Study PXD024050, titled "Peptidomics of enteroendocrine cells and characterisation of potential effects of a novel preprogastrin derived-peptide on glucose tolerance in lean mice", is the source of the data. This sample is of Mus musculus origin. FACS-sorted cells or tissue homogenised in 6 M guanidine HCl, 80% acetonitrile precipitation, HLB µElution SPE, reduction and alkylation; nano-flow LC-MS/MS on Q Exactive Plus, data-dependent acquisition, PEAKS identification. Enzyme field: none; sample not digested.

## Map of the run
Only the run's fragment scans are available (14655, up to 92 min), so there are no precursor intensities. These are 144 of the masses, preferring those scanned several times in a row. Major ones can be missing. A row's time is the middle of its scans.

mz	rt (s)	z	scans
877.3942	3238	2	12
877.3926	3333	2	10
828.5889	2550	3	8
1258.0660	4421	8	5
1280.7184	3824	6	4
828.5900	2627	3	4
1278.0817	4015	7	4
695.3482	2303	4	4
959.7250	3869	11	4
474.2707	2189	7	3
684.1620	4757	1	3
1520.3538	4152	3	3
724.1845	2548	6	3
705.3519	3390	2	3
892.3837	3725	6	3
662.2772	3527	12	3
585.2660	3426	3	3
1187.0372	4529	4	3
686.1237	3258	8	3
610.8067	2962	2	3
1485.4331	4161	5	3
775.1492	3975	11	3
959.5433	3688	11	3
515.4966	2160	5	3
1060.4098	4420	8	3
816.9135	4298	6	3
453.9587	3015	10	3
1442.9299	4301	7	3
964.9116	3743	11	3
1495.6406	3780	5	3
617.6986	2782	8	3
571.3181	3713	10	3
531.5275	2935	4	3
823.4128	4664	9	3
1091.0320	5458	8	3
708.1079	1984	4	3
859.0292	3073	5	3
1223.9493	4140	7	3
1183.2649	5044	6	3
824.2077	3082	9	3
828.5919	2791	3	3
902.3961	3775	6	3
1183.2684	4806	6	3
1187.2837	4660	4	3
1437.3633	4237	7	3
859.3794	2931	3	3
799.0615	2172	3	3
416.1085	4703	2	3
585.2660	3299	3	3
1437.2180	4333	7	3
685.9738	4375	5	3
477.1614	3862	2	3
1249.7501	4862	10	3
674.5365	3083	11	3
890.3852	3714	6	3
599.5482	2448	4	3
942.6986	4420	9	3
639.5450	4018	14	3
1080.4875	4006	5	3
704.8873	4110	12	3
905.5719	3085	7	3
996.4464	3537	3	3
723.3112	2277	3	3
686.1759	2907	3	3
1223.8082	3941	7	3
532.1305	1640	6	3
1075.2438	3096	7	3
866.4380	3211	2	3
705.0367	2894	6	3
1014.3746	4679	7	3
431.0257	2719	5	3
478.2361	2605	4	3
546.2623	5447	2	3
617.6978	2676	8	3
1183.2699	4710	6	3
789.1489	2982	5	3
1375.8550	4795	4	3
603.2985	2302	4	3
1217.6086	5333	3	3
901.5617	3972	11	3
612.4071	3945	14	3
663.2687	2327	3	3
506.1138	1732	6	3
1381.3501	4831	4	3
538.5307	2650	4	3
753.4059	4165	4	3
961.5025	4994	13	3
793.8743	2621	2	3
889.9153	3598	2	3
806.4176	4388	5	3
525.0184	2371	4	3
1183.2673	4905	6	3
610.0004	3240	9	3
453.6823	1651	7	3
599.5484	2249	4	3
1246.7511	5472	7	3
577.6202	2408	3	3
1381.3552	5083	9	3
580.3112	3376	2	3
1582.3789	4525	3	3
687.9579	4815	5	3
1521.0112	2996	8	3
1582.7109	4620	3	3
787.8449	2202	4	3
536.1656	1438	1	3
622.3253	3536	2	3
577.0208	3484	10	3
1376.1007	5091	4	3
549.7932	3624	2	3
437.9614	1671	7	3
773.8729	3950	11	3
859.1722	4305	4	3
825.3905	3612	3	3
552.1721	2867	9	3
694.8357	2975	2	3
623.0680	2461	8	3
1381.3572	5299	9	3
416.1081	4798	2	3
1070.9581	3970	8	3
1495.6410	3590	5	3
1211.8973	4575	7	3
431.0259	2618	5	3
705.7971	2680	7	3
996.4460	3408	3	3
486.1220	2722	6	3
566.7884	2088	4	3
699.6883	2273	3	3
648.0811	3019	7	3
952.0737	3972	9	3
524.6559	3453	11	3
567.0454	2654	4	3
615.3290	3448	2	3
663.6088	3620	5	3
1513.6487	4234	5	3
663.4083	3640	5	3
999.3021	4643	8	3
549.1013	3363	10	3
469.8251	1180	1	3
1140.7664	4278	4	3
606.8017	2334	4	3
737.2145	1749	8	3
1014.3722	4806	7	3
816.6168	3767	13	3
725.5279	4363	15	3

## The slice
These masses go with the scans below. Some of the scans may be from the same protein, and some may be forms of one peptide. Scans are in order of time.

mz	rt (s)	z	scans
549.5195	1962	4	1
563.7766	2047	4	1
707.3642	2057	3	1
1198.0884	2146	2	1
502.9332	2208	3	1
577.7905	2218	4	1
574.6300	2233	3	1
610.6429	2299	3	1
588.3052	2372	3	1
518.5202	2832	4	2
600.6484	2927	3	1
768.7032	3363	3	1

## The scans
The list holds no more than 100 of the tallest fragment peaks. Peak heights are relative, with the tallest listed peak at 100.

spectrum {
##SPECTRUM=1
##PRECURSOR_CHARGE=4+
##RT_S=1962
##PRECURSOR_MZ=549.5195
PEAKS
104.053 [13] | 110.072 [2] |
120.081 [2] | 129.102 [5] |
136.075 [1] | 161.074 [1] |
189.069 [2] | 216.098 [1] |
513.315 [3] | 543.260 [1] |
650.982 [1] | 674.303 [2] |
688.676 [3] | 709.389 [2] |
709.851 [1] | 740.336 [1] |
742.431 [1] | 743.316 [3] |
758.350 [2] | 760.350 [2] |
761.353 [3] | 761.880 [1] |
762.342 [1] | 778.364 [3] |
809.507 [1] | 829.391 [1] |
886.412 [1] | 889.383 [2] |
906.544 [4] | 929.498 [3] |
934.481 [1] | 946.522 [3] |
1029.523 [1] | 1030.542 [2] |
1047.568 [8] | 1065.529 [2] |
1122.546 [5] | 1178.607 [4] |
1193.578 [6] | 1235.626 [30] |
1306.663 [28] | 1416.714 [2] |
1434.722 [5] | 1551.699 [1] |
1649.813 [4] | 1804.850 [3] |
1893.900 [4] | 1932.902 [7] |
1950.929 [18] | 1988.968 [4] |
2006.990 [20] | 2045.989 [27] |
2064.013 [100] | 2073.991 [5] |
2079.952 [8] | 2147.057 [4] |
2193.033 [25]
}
Putative IDs:
1. MGSNRGASQAGMTGYGRPRQI (confidence 0.99)
From: Transgelin (Tagln, P37804)
Ion assignments:
m/z 2064.01: y20
m/z 1235.63: y11
m/z 1306.66: y12
m/z 2006.99: y19
m/z 104.05: imm(M)
m/z 1047.57: y9
m/z 1434.72: y13
m/z 1178.61: y10
m/z 1988.97: y19-H2O
m/z 1649.81: y16
m/z 688.68: y20(3+)
m/z 513.32: y4
m/z 946.52: y8
m/z 929.50: y8-NH3
m/z 1416.71: y13-H2O
m/z 189.07: b2
m/z 1030.54: y9-NH3
m/z 674.30: b7
m/z 161.07: a2
m/z 136.08: imm(Y)
m/z 216.10: SQ internal

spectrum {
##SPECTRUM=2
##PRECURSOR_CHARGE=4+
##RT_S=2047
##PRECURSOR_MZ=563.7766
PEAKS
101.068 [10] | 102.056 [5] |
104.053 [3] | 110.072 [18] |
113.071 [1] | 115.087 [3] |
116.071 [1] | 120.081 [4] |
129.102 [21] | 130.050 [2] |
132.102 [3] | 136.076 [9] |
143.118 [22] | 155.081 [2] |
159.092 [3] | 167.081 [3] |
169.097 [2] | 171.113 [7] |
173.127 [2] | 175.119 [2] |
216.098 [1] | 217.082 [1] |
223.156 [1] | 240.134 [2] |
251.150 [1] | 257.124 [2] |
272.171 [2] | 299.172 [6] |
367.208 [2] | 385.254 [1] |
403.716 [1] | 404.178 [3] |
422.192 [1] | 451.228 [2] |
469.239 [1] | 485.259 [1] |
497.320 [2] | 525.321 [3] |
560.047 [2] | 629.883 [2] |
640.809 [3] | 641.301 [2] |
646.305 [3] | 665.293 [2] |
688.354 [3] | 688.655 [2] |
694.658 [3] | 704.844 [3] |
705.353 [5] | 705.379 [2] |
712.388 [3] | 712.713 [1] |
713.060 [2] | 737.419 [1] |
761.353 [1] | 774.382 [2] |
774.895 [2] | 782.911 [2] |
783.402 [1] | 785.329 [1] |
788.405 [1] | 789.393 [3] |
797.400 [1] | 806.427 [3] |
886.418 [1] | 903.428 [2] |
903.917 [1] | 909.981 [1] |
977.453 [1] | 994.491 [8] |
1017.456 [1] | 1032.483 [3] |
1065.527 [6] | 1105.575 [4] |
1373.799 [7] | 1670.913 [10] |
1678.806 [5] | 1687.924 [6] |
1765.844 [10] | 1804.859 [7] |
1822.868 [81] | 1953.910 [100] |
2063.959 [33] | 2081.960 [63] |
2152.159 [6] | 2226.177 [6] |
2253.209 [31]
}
Putative IDs:
1. GLQMGSNRGASQAGMTGYGRPR (confidence 0.99)
From: Transgelin (Tagln, P37804)
Ion assignments:
m/z 1953.91: y19
m/z 1822.87: y18
m/z 2081.96: y20
m/z 2063.96: y20-H2O
m/z 143.12: a2
m/z 1765.84: y17
m/z 136.08: imm(Y)
m/z 994.49: y9
m/z 171.11: b2
m/z 1804.86: y18-H2O
m/z 299.17: b3
m/z 1065.53: y10
m/z 1678.81: y16
m/z 1032.48: y20-H2O(2+)
m/z 688.35: y6-NH3
m/z 806.43: y7
m/z 104.05: imm(M)
m/z 640.81: y12(2+)
m/z 704.84: y14(2+)
m/z 789.39: y7-NH3
m/z 694.66: y20(3+)
m/z 175.12: y1
m/z 774.38: y15-NH3(2+)
m/z 272.17: y2
m/z 257.12: QAG internal
m/z 903.43: y18-NH3(2+)
m/z 705.38: y6
m/z 403.72: y7(2+)
m/z 216.10: SQ internal
m/z 788.41: y7-H2O
m/z 977.45: y19(2+)
m/z 903.92: b19-H2O(2+)
m/z 469.24: y8(2+)

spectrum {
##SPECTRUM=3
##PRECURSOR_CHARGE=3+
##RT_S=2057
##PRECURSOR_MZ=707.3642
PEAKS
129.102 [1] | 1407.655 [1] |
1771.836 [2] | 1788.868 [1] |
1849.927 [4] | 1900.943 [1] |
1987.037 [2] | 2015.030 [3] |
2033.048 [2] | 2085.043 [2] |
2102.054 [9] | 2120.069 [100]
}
Putative IDs:
1. NRGASQAGMTGYGRPRQIIS (confidence 0.60)
2. other (confidence 0.40)
From: Transgelin (Tagln, P37804), if the peptide is right
Ion assignments:
m/z 2120.07: precursor
m/z 1849.93: y18
m/z 2015.03: b19
m/z 1987.04: a19
m/z 1771.84: b17-NH3
m/z 1407.66: b14
m/z 1788.87: b17

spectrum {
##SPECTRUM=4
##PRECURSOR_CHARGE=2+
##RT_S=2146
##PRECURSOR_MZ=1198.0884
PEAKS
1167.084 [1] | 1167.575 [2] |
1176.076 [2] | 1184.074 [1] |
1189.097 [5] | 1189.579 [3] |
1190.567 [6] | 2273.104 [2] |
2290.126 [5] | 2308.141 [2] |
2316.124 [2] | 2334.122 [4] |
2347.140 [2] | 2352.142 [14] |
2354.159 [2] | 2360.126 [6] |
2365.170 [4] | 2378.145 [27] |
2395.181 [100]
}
Putative IDs:
1. MGSNRGASQAGMTGYGRPRQIIS (confidence 0.60)
2. other (confidence 0.40)
From: Transgelin (Tagln, P37804), if the peptide is right
Ion assignments:
m/z 2395.18: precursor
m/z 2290.13: b22
m/z 1189.10: precursor-H2O(2+)
m/z 1189.58: precursor-NH3(2+)
m/z 2273.10: b22-NH3

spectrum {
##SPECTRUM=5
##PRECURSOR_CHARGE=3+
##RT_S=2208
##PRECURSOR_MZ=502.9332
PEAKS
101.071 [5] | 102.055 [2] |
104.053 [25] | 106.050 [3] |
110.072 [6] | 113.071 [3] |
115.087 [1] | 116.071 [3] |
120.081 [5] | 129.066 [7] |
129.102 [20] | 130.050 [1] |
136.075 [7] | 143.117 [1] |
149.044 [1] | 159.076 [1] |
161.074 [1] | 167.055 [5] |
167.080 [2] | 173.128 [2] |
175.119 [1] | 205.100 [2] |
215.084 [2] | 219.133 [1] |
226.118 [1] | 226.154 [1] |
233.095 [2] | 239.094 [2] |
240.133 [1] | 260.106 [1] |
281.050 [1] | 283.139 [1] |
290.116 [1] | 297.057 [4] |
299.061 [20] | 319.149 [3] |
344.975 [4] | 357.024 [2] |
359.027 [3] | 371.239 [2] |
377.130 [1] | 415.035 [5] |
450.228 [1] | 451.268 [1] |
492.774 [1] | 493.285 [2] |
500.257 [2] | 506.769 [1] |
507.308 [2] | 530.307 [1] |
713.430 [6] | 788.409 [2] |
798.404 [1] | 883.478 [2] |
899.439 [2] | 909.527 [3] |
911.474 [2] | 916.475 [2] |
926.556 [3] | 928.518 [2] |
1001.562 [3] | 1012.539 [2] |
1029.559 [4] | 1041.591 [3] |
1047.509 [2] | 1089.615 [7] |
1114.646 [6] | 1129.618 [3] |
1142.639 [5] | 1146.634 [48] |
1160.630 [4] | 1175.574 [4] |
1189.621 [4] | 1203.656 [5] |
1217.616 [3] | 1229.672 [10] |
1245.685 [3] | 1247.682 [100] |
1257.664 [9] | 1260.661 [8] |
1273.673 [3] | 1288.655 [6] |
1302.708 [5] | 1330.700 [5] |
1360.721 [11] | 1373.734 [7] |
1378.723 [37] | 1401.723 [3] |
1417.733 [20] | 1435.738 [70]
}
Putative IDs:
1. AGMTGYGRPRQIIS (confidence 0.99)
From: Transgelin (Tagln, P37804)
Ion assignments:
m/z 1247.68: y11
m/z 1435.74: y13
m/z 1146.63: y10
m/z 1378.72: y12
m/z 104.05: imm(M)
m/z 1417.73: y13-H2O
m/z 1360.72: y12-H2O
m/z 1229.67: y11-H2O
m/z 1260.66: a12
m/z 1089.62: y9
m/z 129.07: b2
m/z 136.08: imm(Y)
m/z 713.43: y6
m/z 1288.66: b12
m/z 101.07: a2
m/z 1175.57: b11
m/z 1401.72: b13
m/z 926.56: y8
m/z 106.05: y1
m/z 1129.62: y10-NH3
m/z 909.53: y8-NH3
m/z 233.10: MT internal
m/z 215.08: MT-H2O internal
m/z 205.10: MT-CO internal
m/z 1047.51: b10
m/z 219.13: y2
m/z 290.12: GMT internal
m/z 260.11: b3
m/z 159.08: TG internal

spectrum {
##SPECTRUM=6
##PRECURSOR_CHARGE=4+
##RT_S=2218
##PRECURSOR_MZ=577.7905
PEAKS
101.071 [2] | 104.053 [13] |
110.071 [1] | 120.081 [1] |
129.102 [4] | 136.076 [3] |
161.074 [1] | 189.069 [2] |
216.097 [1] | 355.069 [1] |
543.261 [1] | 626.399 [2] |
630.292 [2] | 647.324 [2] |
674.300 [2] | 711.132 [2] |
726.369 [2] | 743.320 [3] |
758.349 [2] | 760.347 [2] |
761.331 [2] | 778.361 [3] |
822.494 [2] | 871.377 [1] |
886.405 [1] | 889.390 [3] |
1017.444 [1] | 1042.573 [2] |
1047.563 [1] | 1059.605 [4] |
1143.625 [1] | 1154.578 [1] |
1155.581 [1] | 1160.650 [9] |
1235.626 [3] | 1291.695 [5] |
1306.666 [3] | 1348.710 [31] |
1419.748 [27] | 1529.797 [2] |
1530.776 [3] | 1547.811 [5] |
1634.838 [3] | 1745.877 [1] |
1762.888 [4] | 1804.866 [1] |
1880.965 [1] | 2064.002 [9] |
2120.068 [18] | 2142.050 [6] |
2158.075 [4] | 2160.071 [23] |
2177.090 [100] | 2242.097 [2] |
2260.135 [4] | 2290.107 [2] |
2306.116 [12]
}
Relative to scan 1, this peptide measures about 113.08 Da heavier. Shared peaks include scan 1's b2 and b7. Moved by the same mass: that scan's y4 to 626.40 (y5 here), y8 to 1059.61 (y9 here), y9 to 1160.65 (y10 here), y10 to 1291.70 (y11 here), y11 to 1348.71 (y12 here).
Putative IDs:
1. MGSNRGASQAGMTGYGRPRQII (confidence 0.99)
From: Transgelin (Tagln, P37804)
Ion assignments:
m/z 2177.09: y21
m/z 1348.71: y12
m/z 1419.75: y13
m/z 2160.07: y21-NH3
m/z 2120.07: y20
m/z 104.05: imm(M)
m/z 1160.65: y10
m/z 1291.70: y11
m/z 1547.81: y14
m/z 1059.61: y9
m/z 1762.89: y17
m/z 1634.84: y15
m/z 1530.78: y14-NH3
m/z 889.39: b9
m/z 136.08: imm(Y)
m/z 743.32: b8-H2O
m/z 626.40: y5
m/z 761.33: b8
m/z 189.07: b2
m/z 674.30: b7
m/z 1529.80: y14-H2O
m/z 1042.57: y9-NH3
m/z 101.07: imm(Q)
m/z 822.49: y7-NH3
m/z 726.37: y21(3+)
m/z 871.38: b9-H2O
m/z 161.07: a2
m/z 216.10: SQ internal
m/z 1017.44: b11
m/z 1143.63: y10-NH3
m/z 1745.88: y17-NH3

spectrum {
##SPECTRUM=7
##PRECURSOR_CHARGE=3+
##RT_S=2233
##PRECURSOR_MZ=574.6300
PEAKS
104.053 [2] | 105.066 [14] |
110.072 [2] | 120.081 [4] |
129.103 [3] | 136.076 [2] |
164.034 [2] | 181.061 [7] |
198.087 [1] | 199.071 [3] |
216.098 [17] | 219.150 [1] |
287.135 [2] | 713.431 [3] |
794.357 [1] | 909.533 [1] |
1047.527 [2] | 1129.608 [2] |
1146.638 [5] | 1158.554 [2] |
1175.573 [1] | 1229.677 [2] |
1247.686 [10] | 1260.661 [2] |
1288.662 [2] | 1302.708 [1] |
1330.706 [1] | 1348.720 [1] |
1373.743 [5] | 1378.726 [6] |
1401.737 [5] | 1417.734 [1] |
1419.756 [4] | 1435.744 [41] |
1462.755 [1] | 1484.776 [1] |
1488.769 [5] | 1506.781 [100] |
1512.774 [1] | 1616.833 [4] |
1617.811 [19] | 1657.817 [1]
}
Compared with scan 5, the neutral mass is about 215.09 Da heavier. Shared peaks include that scan's y6, y10, y11, y12 and y13. Moved by the same mass: that scan's b13 to 1616.83 (b15 here).
Putative IDs:
1. SQAGMTGYGRPRQIIS (confidence 0.90)
From: Transgelin (Tagln, P37804)
Ion assignments:
m/z 1506.78: y14
m/z 1435.74: y13
m/z 1617.81: y15-NH3
m/z 216.10: b2
m/z 1247.69: y11
m/z 1378.73: y12
m/z 1146.64: y10
m/z 1488.77: y14-H2O
m/z 1616.83: b15
m/z 199.07: b2-NH3
m/z 713.43: y6
m/z 287.14: b3
m/z 1229.68: y11-H2O
m/z 104.05: imm(M)
m/z 136.08: imm(Y)
m/z 1129.61: y10-NH3
m/z 909.53: y8-NH3
m/z 1417.73: y13-H2O
m/z 198.09: b2-H2O

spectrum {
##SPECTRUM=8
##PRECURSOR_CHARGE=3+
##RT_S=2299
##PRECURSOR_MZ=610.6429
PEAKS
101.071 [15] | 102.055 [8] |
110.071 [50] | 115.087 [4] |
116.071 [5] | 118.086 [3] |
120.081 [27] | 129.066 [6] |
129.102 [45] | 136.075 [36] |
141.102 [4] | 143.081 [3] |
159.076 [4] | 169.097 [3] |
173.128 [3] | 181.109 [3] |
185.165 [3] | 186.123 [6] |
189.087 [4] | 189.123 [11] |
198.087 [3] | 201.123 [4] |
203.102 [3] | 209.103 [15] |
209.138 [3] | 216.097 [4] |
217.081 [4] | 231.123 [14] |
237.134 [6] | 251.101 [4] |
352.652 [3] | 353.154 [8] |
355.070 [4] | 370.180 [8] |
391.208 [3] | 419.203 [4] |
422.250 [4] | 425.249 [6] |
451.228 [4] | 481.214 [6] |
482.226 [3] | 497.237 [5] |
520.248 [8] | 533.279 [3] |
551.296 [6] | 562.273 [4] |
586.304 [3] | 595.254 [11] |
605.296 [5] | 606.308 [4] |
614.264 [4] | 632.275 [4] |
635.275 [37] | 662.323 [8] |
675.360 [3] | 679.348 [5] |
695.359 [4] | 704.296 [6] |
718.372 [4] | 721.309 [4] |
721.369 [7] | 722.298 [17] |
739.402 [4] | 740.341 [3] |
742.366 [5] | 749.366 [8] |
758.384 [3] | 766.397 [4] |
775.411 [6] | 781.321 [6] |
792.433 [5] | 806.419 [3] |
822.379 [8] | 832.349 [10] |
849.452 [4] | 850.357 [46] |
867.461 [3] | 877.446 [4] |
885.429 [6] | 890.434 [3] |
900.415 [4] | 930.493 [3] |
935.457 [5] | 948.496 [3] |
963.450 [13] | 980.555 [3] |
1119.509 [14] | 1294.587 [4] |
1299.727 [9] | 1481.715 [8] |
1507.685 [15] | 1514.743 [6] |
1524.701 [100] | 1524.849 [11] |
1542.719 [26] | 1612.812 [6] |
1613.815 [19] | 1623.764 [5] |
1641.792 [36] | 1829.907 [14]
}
Putative IDs:
1. RDFTDSQLQEGKHVIG (confidence 0.99)
From: Transgelin (Tagln, P37804)
Ion assignments:
m/z 1524.70: b13-H2O
m/z 110.07: imm(H)
m/z 850.36: b7
m/z 635.28: b5
m/z 1641.79: b14
m/z 120.08: imm(F)
m/z 1542.72: b13
m/z 722.30: b6
m/z 101.07: imm(Q)
m/z 1829.91: precursor
m/z 963.45: b8
m/z 189.12: y2
m/z 832.35: b7-H2O
m/z 102.06: imm(E)
m/z 520.25: b4
m/z 186.12: GK internal
m/z 237.13: HV internal
m/z 704.30: b6-H2O
m/z 425.25: y4
m/z 935.46: a8
m/z 1623.76: b14-H2O
m/z 739.40: y7
m/z 217.08: TD internal
m/z 419.20: b3
m/z 216.10: SQ internal
m/z 189.09: TD-CO internal
m/z 422.25: GKHV internal
m/z 849.45: y8-H2O
m/z 482.23: b8(2+)
m/z 867.46: y8
m/z 980.56: y9
m/z 352.65: b6-H2O(2+)
m/z 391.21: a3
m/z 198.09: SQ-H2O internal
m/z 209.14: HV-CO internal

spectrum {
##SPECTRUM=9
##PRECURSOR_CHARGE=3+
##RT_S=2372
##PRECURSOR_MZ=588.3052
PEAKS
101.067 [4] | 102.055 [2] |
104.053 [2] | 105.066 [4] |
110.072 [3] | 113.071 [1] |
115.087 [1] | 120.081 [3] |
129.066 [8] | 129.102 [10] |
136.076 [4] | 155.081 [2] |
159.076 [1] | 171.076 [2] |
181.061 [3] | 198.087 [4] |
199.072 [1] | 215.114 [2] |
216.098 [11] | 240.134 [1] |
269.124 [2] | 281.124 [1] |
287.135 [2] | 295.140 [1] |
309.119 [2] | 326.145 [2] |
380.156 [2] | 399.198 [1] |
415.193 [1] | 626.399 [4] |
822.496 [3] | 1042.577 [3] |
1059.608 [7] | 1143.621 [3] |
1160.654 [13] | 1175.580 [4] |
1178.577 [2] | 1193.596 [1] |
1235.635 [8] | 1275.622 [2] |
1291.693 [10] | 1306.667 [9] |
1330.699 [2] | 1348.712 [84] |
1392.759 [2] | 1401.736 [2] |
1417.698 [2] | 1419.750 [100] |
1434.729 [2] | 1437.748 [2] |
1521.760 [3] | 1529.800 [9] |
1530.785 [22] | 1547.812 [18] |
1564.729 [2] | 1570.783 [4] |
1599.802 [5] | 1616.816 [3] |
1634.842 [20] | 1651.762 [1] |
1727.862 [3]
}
Compared with scan 6, this peptide measures about 545.24 Da lighter. Recurring here: scan 6's y5, y9, y10, y11, y12, y13, y14 and y15. Shifted by that mass: that scan's b7 to 129.07 (b2 here), b8 to 216.10 (b3 here).
Putative IDs:
1. GASQAGMTGYGRPRQII (confidence 0.99)
From: Transgelin (Tagln, P37804)
Ion assignments:
m/z 1419.75: y13
m/z 1348.71: y12
m/z 1530.79: y14-NH3
m/z 1634.84: y15
m/z 1547.81: y14
m/z 1160.65: y10
m/z 216.10: b3
m/z 1291.69: y11
m/z 1529.80: y14-H2O
m/z 129.07: b2
m/z 1059.61: y9
m/z 626.40: y5
m/z 198.09: b3-H2O
m/z 136.08: imm(Y)
m/z 1143.62: y10-NH3
m/z 1042.58: y9-NH3
m/z 822.50: y7-NH3
m/z 326.15: b4-H2O
m/z 1401.74: y13-H2O
m/z 104.05: imm(M)
m/z 287.14: ASQ internal
m/z 1330.70: y12-H2O
m/z 269.12: ASQ-H2O internal
m/z 159.08: AS internal
m/z 415.19: b5

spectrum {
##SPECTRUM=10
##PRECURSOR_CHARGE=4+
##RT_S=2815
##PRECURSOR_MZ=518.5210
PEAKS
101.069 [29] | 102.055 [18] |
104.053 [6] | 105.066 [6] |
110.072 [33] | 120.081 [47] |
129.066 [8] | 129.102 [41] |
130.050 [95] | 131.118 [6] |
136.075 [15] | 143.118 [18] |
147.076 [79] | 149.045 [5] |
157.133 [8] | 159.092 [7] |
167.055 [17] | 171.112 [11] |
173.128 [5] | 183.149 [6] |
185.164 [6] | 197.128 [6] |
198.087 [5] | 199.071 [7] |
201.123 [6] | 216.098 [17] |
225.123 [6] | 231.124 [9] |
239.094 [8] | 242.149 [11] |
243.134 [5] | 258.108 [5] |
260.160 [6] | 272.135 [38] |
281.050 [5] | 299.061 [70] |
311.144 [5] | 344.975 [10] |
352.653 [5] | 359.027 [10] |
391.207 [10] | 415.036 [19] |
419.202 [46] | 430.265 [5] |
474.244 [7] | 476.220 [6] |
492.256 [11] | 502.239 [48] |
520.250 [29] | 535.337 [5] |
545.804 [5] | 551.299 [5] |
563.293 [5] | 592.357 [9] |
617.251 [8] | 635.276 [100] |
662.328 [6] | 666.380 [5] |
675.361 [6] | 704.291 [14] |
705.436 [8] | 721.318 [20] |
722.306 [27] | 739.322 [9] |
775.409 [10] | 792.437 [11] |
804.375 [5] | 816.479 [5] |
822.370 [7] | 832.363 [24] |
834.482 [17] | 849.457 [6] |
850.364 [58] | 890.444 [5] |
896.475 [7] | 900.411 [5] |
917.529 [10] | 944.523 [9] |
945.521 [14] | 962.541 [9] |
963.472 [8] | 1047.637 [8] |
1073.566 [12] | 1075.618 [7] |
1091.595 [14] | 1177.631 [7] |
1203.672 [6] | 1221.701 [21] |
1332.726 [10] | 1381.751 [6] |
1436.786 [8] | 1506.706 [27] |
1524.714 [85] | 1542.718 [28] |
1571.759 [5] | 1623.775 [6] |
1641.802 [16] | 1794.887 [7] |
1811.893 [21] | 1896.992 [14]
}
Relative to scan 8, the neutral mass is about 241.15 Da heavier. Shared peaks include that scan's b3, b4, b5, b6, b7, b13 and b14. Shifted by that mass: that scan's y2 to 430.27 (y4 here), y9 to 1221.70 (y11 here).
Putative IDs:
1. RDFTDSQLQEGKHVIGLQ (confidence 0.99)
From: Transgelin (Tagln, P37804)
Ion assignments:
m/z 635.28: b5
m/z 130.05: y1-NH3
m/z 1524.71: b13-H2O
m/z 147.08: y1
m/z 850.36: b7
m/z 502.24: b4-H2O
m/z 120.08: imm(F)
m/z 419.20: b3
m/z 272.14: b2
m/z 110.07: imm(H)
m/z 520.25: b4
m/z 1542.72: b13
m/z 722.31: b6
m/z 832.36: b7-H2O
m/z 1811.89: b16
m/z 1221.70: y11
m/z 102.06: imm(E)
m/z 143.12: IG-CO internal
m/z 834.48: y8-NH3
m/z 216.10: SQ internal
m/z 1641.80: b14
m/z 1091.60: y10-NH3
m/z 704.29: b6-H2O
m/z 171.11: IG internal
m/z 242.15: y2-H2O
m/z 492.26: a4
m/z 1332.73: y12-NH3
m/z 391.21: a3
m/z 962.54: y9-H2O
m/z 129.07: y1-H2O
m/z 1436.79: y13
m/z 822.37: a7
m/z 1794.89: b16-NH3
m/z 1623.78: b14-H2O
m/z 1203.67: y11-H2O
m/z 260.16: y2
m/z 243.13: y2-NH3
m/z 352.65: b6-H2O(2+)
m/z 258.11: QE internal
m/z 545.80: y10-H2O(2+)
m/z 666.38: y6
m/z 430.27: y4
m/z 198.09: SQ-H2O internal

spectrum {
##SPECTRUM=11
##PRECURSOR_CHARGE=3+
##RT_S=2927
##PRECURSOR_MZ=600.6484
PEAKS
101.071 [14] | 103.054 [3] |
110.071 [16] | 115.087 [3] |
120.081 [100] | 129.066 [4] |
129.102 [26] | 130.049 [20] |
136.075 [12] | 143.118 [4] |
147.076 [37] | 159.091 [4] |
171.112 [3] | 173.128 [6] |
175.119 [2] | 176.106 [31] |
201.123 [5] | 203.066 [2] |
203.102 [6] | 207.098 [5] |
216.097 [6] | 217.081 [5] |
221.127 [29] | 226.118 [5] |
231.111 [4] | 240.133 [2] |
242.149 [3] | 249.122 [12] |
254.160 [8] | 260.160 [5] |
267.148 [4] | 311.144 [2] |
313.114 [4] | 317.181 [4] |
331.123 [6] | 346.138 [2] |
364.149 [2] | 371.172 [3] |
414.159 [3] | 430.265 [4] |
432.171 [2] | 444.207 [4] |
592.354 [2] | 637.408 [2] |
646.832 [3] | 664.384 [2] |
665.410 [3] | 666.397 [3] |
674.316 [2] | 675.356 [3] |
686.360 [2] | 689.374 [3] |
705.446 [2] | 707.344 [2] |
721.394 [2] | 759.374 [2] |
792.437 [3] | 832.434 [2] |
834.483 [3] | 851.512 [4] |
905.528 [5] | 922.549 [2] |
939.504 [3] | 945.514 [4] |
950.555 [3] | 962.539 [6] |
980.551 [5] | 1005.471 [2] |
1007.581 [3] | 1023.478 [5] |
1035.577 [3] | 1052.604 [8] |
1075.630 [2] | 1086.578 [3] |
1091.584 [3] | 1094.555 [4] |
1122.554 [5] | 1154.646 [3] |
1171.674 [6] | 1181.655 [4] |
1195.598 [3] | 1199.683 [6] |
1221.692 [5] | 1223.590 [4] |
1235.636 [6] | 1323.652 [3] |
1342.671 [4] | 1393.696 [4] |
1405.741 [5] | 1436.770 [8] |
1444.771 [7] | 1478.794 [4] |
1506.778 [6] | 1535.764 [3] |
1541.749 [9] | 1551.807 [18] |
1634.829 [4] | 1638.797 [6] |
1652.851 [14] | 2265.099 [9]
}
Against scan 10, the neutral mass is about 271.13 Da lighter. Shared peaks include that scan's y1, y2, y4, y11 and y13. Shifted by that mass: scan 10's b4 to 249.12 (b2 here), b5 to 364.15 (b3 here).
Putative IDs:
1. FTDSQLQEGKHVIGLQ (confidence 0.99)
From: Transgelin (Tagln, P37804)
Ion assignments:
m/z 120.08: imm(F)
m/z 147.08: y1
m/z 221.13: a2
m/z 130.05: y1-NH3
m/z 1551.81: y14
m/z 110.07: imm(H)
m/z 101.07: imm(Q)
m/z 1652.85: y15
m/z 249.12: b2
m/z 1436.77: y13
m/z 216.10: SQ internal
m/z 331.12: DSQ internal
m/z 962.54: y9-H2O
m/z 260.16: y2
m/z 980.55: y9
m/z 1221.69: y11
m/z 217.08: TD internal
m/z 851.51: y8
m/z 231.11: b2-H2O
m/z 143.12: IG-CO internal
m/z 129.07: y1-H2O
m/z 430.27: y4
m/z 313.11: DSQ-H2O internal
m/z 317.18: y3
m/z 444.21: DSQL internal
m/z 666.40: y6
m/z 171.11: IG internal
m/z 834.48: y8-NH3
m/z 1091.58: y10-NH3
m/z 242.15: y2-H2O
m/z 203.07: DS internal
m/z 346.14: b3-H2O
m/z 432.17: TDSQ internal
m/z 364.15: b3
m/z 674.32: b6-H2O

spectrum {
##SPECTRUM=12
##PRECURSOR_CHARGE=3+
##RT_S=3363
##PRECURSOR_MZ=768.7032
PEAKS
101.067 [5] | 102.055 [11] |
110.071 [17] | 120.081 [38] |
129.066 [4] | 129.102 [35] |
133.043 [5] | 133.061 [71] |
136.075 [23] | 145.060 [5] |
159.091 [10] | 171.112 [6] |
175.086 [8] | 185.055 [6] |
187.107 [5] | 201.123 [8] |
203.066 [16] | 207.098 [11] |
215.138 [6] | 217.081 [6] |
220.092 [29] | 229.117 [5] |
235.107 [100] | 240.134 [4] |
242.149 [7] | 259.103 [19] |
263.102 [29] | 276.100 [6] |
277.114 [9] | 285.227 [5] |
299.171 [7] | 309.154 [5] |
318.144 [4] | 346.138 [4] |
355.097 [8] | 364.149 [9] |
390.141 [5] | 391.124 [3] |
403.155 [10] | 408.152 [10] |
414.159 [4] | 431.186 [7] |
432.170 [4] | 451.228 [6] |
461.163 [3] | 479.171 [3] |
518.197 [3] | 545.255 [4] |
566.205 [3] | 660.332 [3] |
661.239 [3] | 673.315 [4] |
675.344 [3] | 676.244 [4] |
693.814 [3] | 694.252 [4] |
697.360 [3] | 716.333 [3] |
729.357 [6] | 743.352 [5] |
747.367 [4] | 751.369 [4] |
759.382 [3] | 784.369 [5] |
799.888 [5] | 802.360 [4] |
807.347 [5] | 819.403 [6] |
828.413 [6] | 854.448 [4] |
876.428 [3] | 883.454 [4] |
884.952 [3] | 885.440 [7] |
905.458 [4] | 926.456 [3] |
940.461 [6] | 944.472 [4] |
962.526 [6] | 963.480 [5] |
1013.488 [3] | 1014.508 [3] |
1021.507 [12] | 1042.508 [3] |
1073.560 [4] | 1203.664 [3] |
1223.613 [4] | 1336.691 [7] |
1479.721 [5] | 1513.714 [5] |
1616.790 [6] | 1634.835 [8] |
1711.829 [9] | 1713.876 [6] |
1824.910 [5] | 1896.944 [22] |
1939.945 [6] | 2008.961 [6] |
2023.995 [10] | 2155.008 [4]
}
Putative IDs:
1. DFTDSQLQEGKHVIGLQMGSN (confidence 0.99)
From: Transgelin (Tagln, P37804)
Ion assignments:
m/z 235.11: a2
m/z 133.06: y1
m/z 120.08: imm(F)
m/z 263.10: b2
m/z 220.09: y2
m/z 1896.94: b17
m/z 259.10: y3-H2O
m/z 110.07: imm(H)
m/z 203.07: y2-NH3
m/z 1021.51: y19(2+)
m/z 102.06: imm(E)
m/z 2024.00: y19-H2O
m/z 408.15: y4
m/z 277.11: y3
m/z 364.15: b3
m/z 242.15: QL internal
m/z 299.17: GLQ internal
m/z 217.08: TD internal
m/z 940.46: b17-NH3(2+)
m/z 171.11: IG internal
m/z 276.10: MGS internal
m/z 828.41: b15(2+)
m/z 819.40: y8
m/z 390.14: y4-H2O
m/z 1479.72: y14-H2O
m/z 743.35: b13(2+)
m/z 799.89: b14(2+)
m/z 145.06: GS internal
m/z 807.35: b7
m/z 676.24: b6-H2O
m/z 346.14: b3-H2O
m/z 432.17: TDSQ internal
m/z 1223.61: y12-NH3
m/z 2155.01: b20-NH3
m/z 802.36: y8-NH3
m/z 566.21: b5
m/z 884.95: b16(2+)
m/z 876.43: b16-NH3(2+)
m/z 479.17: b4
m/z 1014.51: b18(2+)
m/z 391.12: y4-NH3
m/z 518.20: y5-H2O
m/z 461.16: b4-H2O
m/z 693.81: b12(2+)

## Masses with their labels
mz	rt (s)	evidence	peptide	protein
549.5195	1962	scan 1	MGSNRGASQAGMTGYGRPRQI	Tagln
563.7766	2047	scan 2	GLQMGSNRGASQAGMTGYGRPR	Tagln
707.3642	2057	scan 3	NRGASQAGMTGYGRPRQIIS (uncertain)	Tagln, if the peptide is right
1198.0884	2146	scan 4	MGSNRGASQAGMTGYGRPRQIIS (uncertain)	Tagln, if the peptide is right
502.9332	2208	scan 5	AGMTGYGRPRQIIS	Tagln
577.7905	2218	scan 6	MGSNRGASQAGMTGYGRPRQII	Tagln
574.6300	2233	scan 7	SQAGMTGYGRPRQIIS	Tagln
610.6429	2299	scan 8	RDFTDSQLQEGKHVIG	Tagln
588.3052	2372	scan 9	GASQAGMTGYGRPRQII	Tagln
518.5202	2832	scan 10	RDFTDSQLQEGKHVIGLQ	Tagln
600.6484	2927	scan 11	FTDSQLQEGKHVIGLQ	Tagln
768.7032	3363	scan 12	DFTDSQLQEGKHVIGLQMGSN	Tagln

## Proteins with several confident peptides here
- Scans 1, 2, 5, 6, 7, 8, 9, 10, 11 and 12: 10 peptides of Transgelin (Tagln, P37804). These scans cover residues 161-201 of its 201 residues. Scans 3 and 4 may belong here too.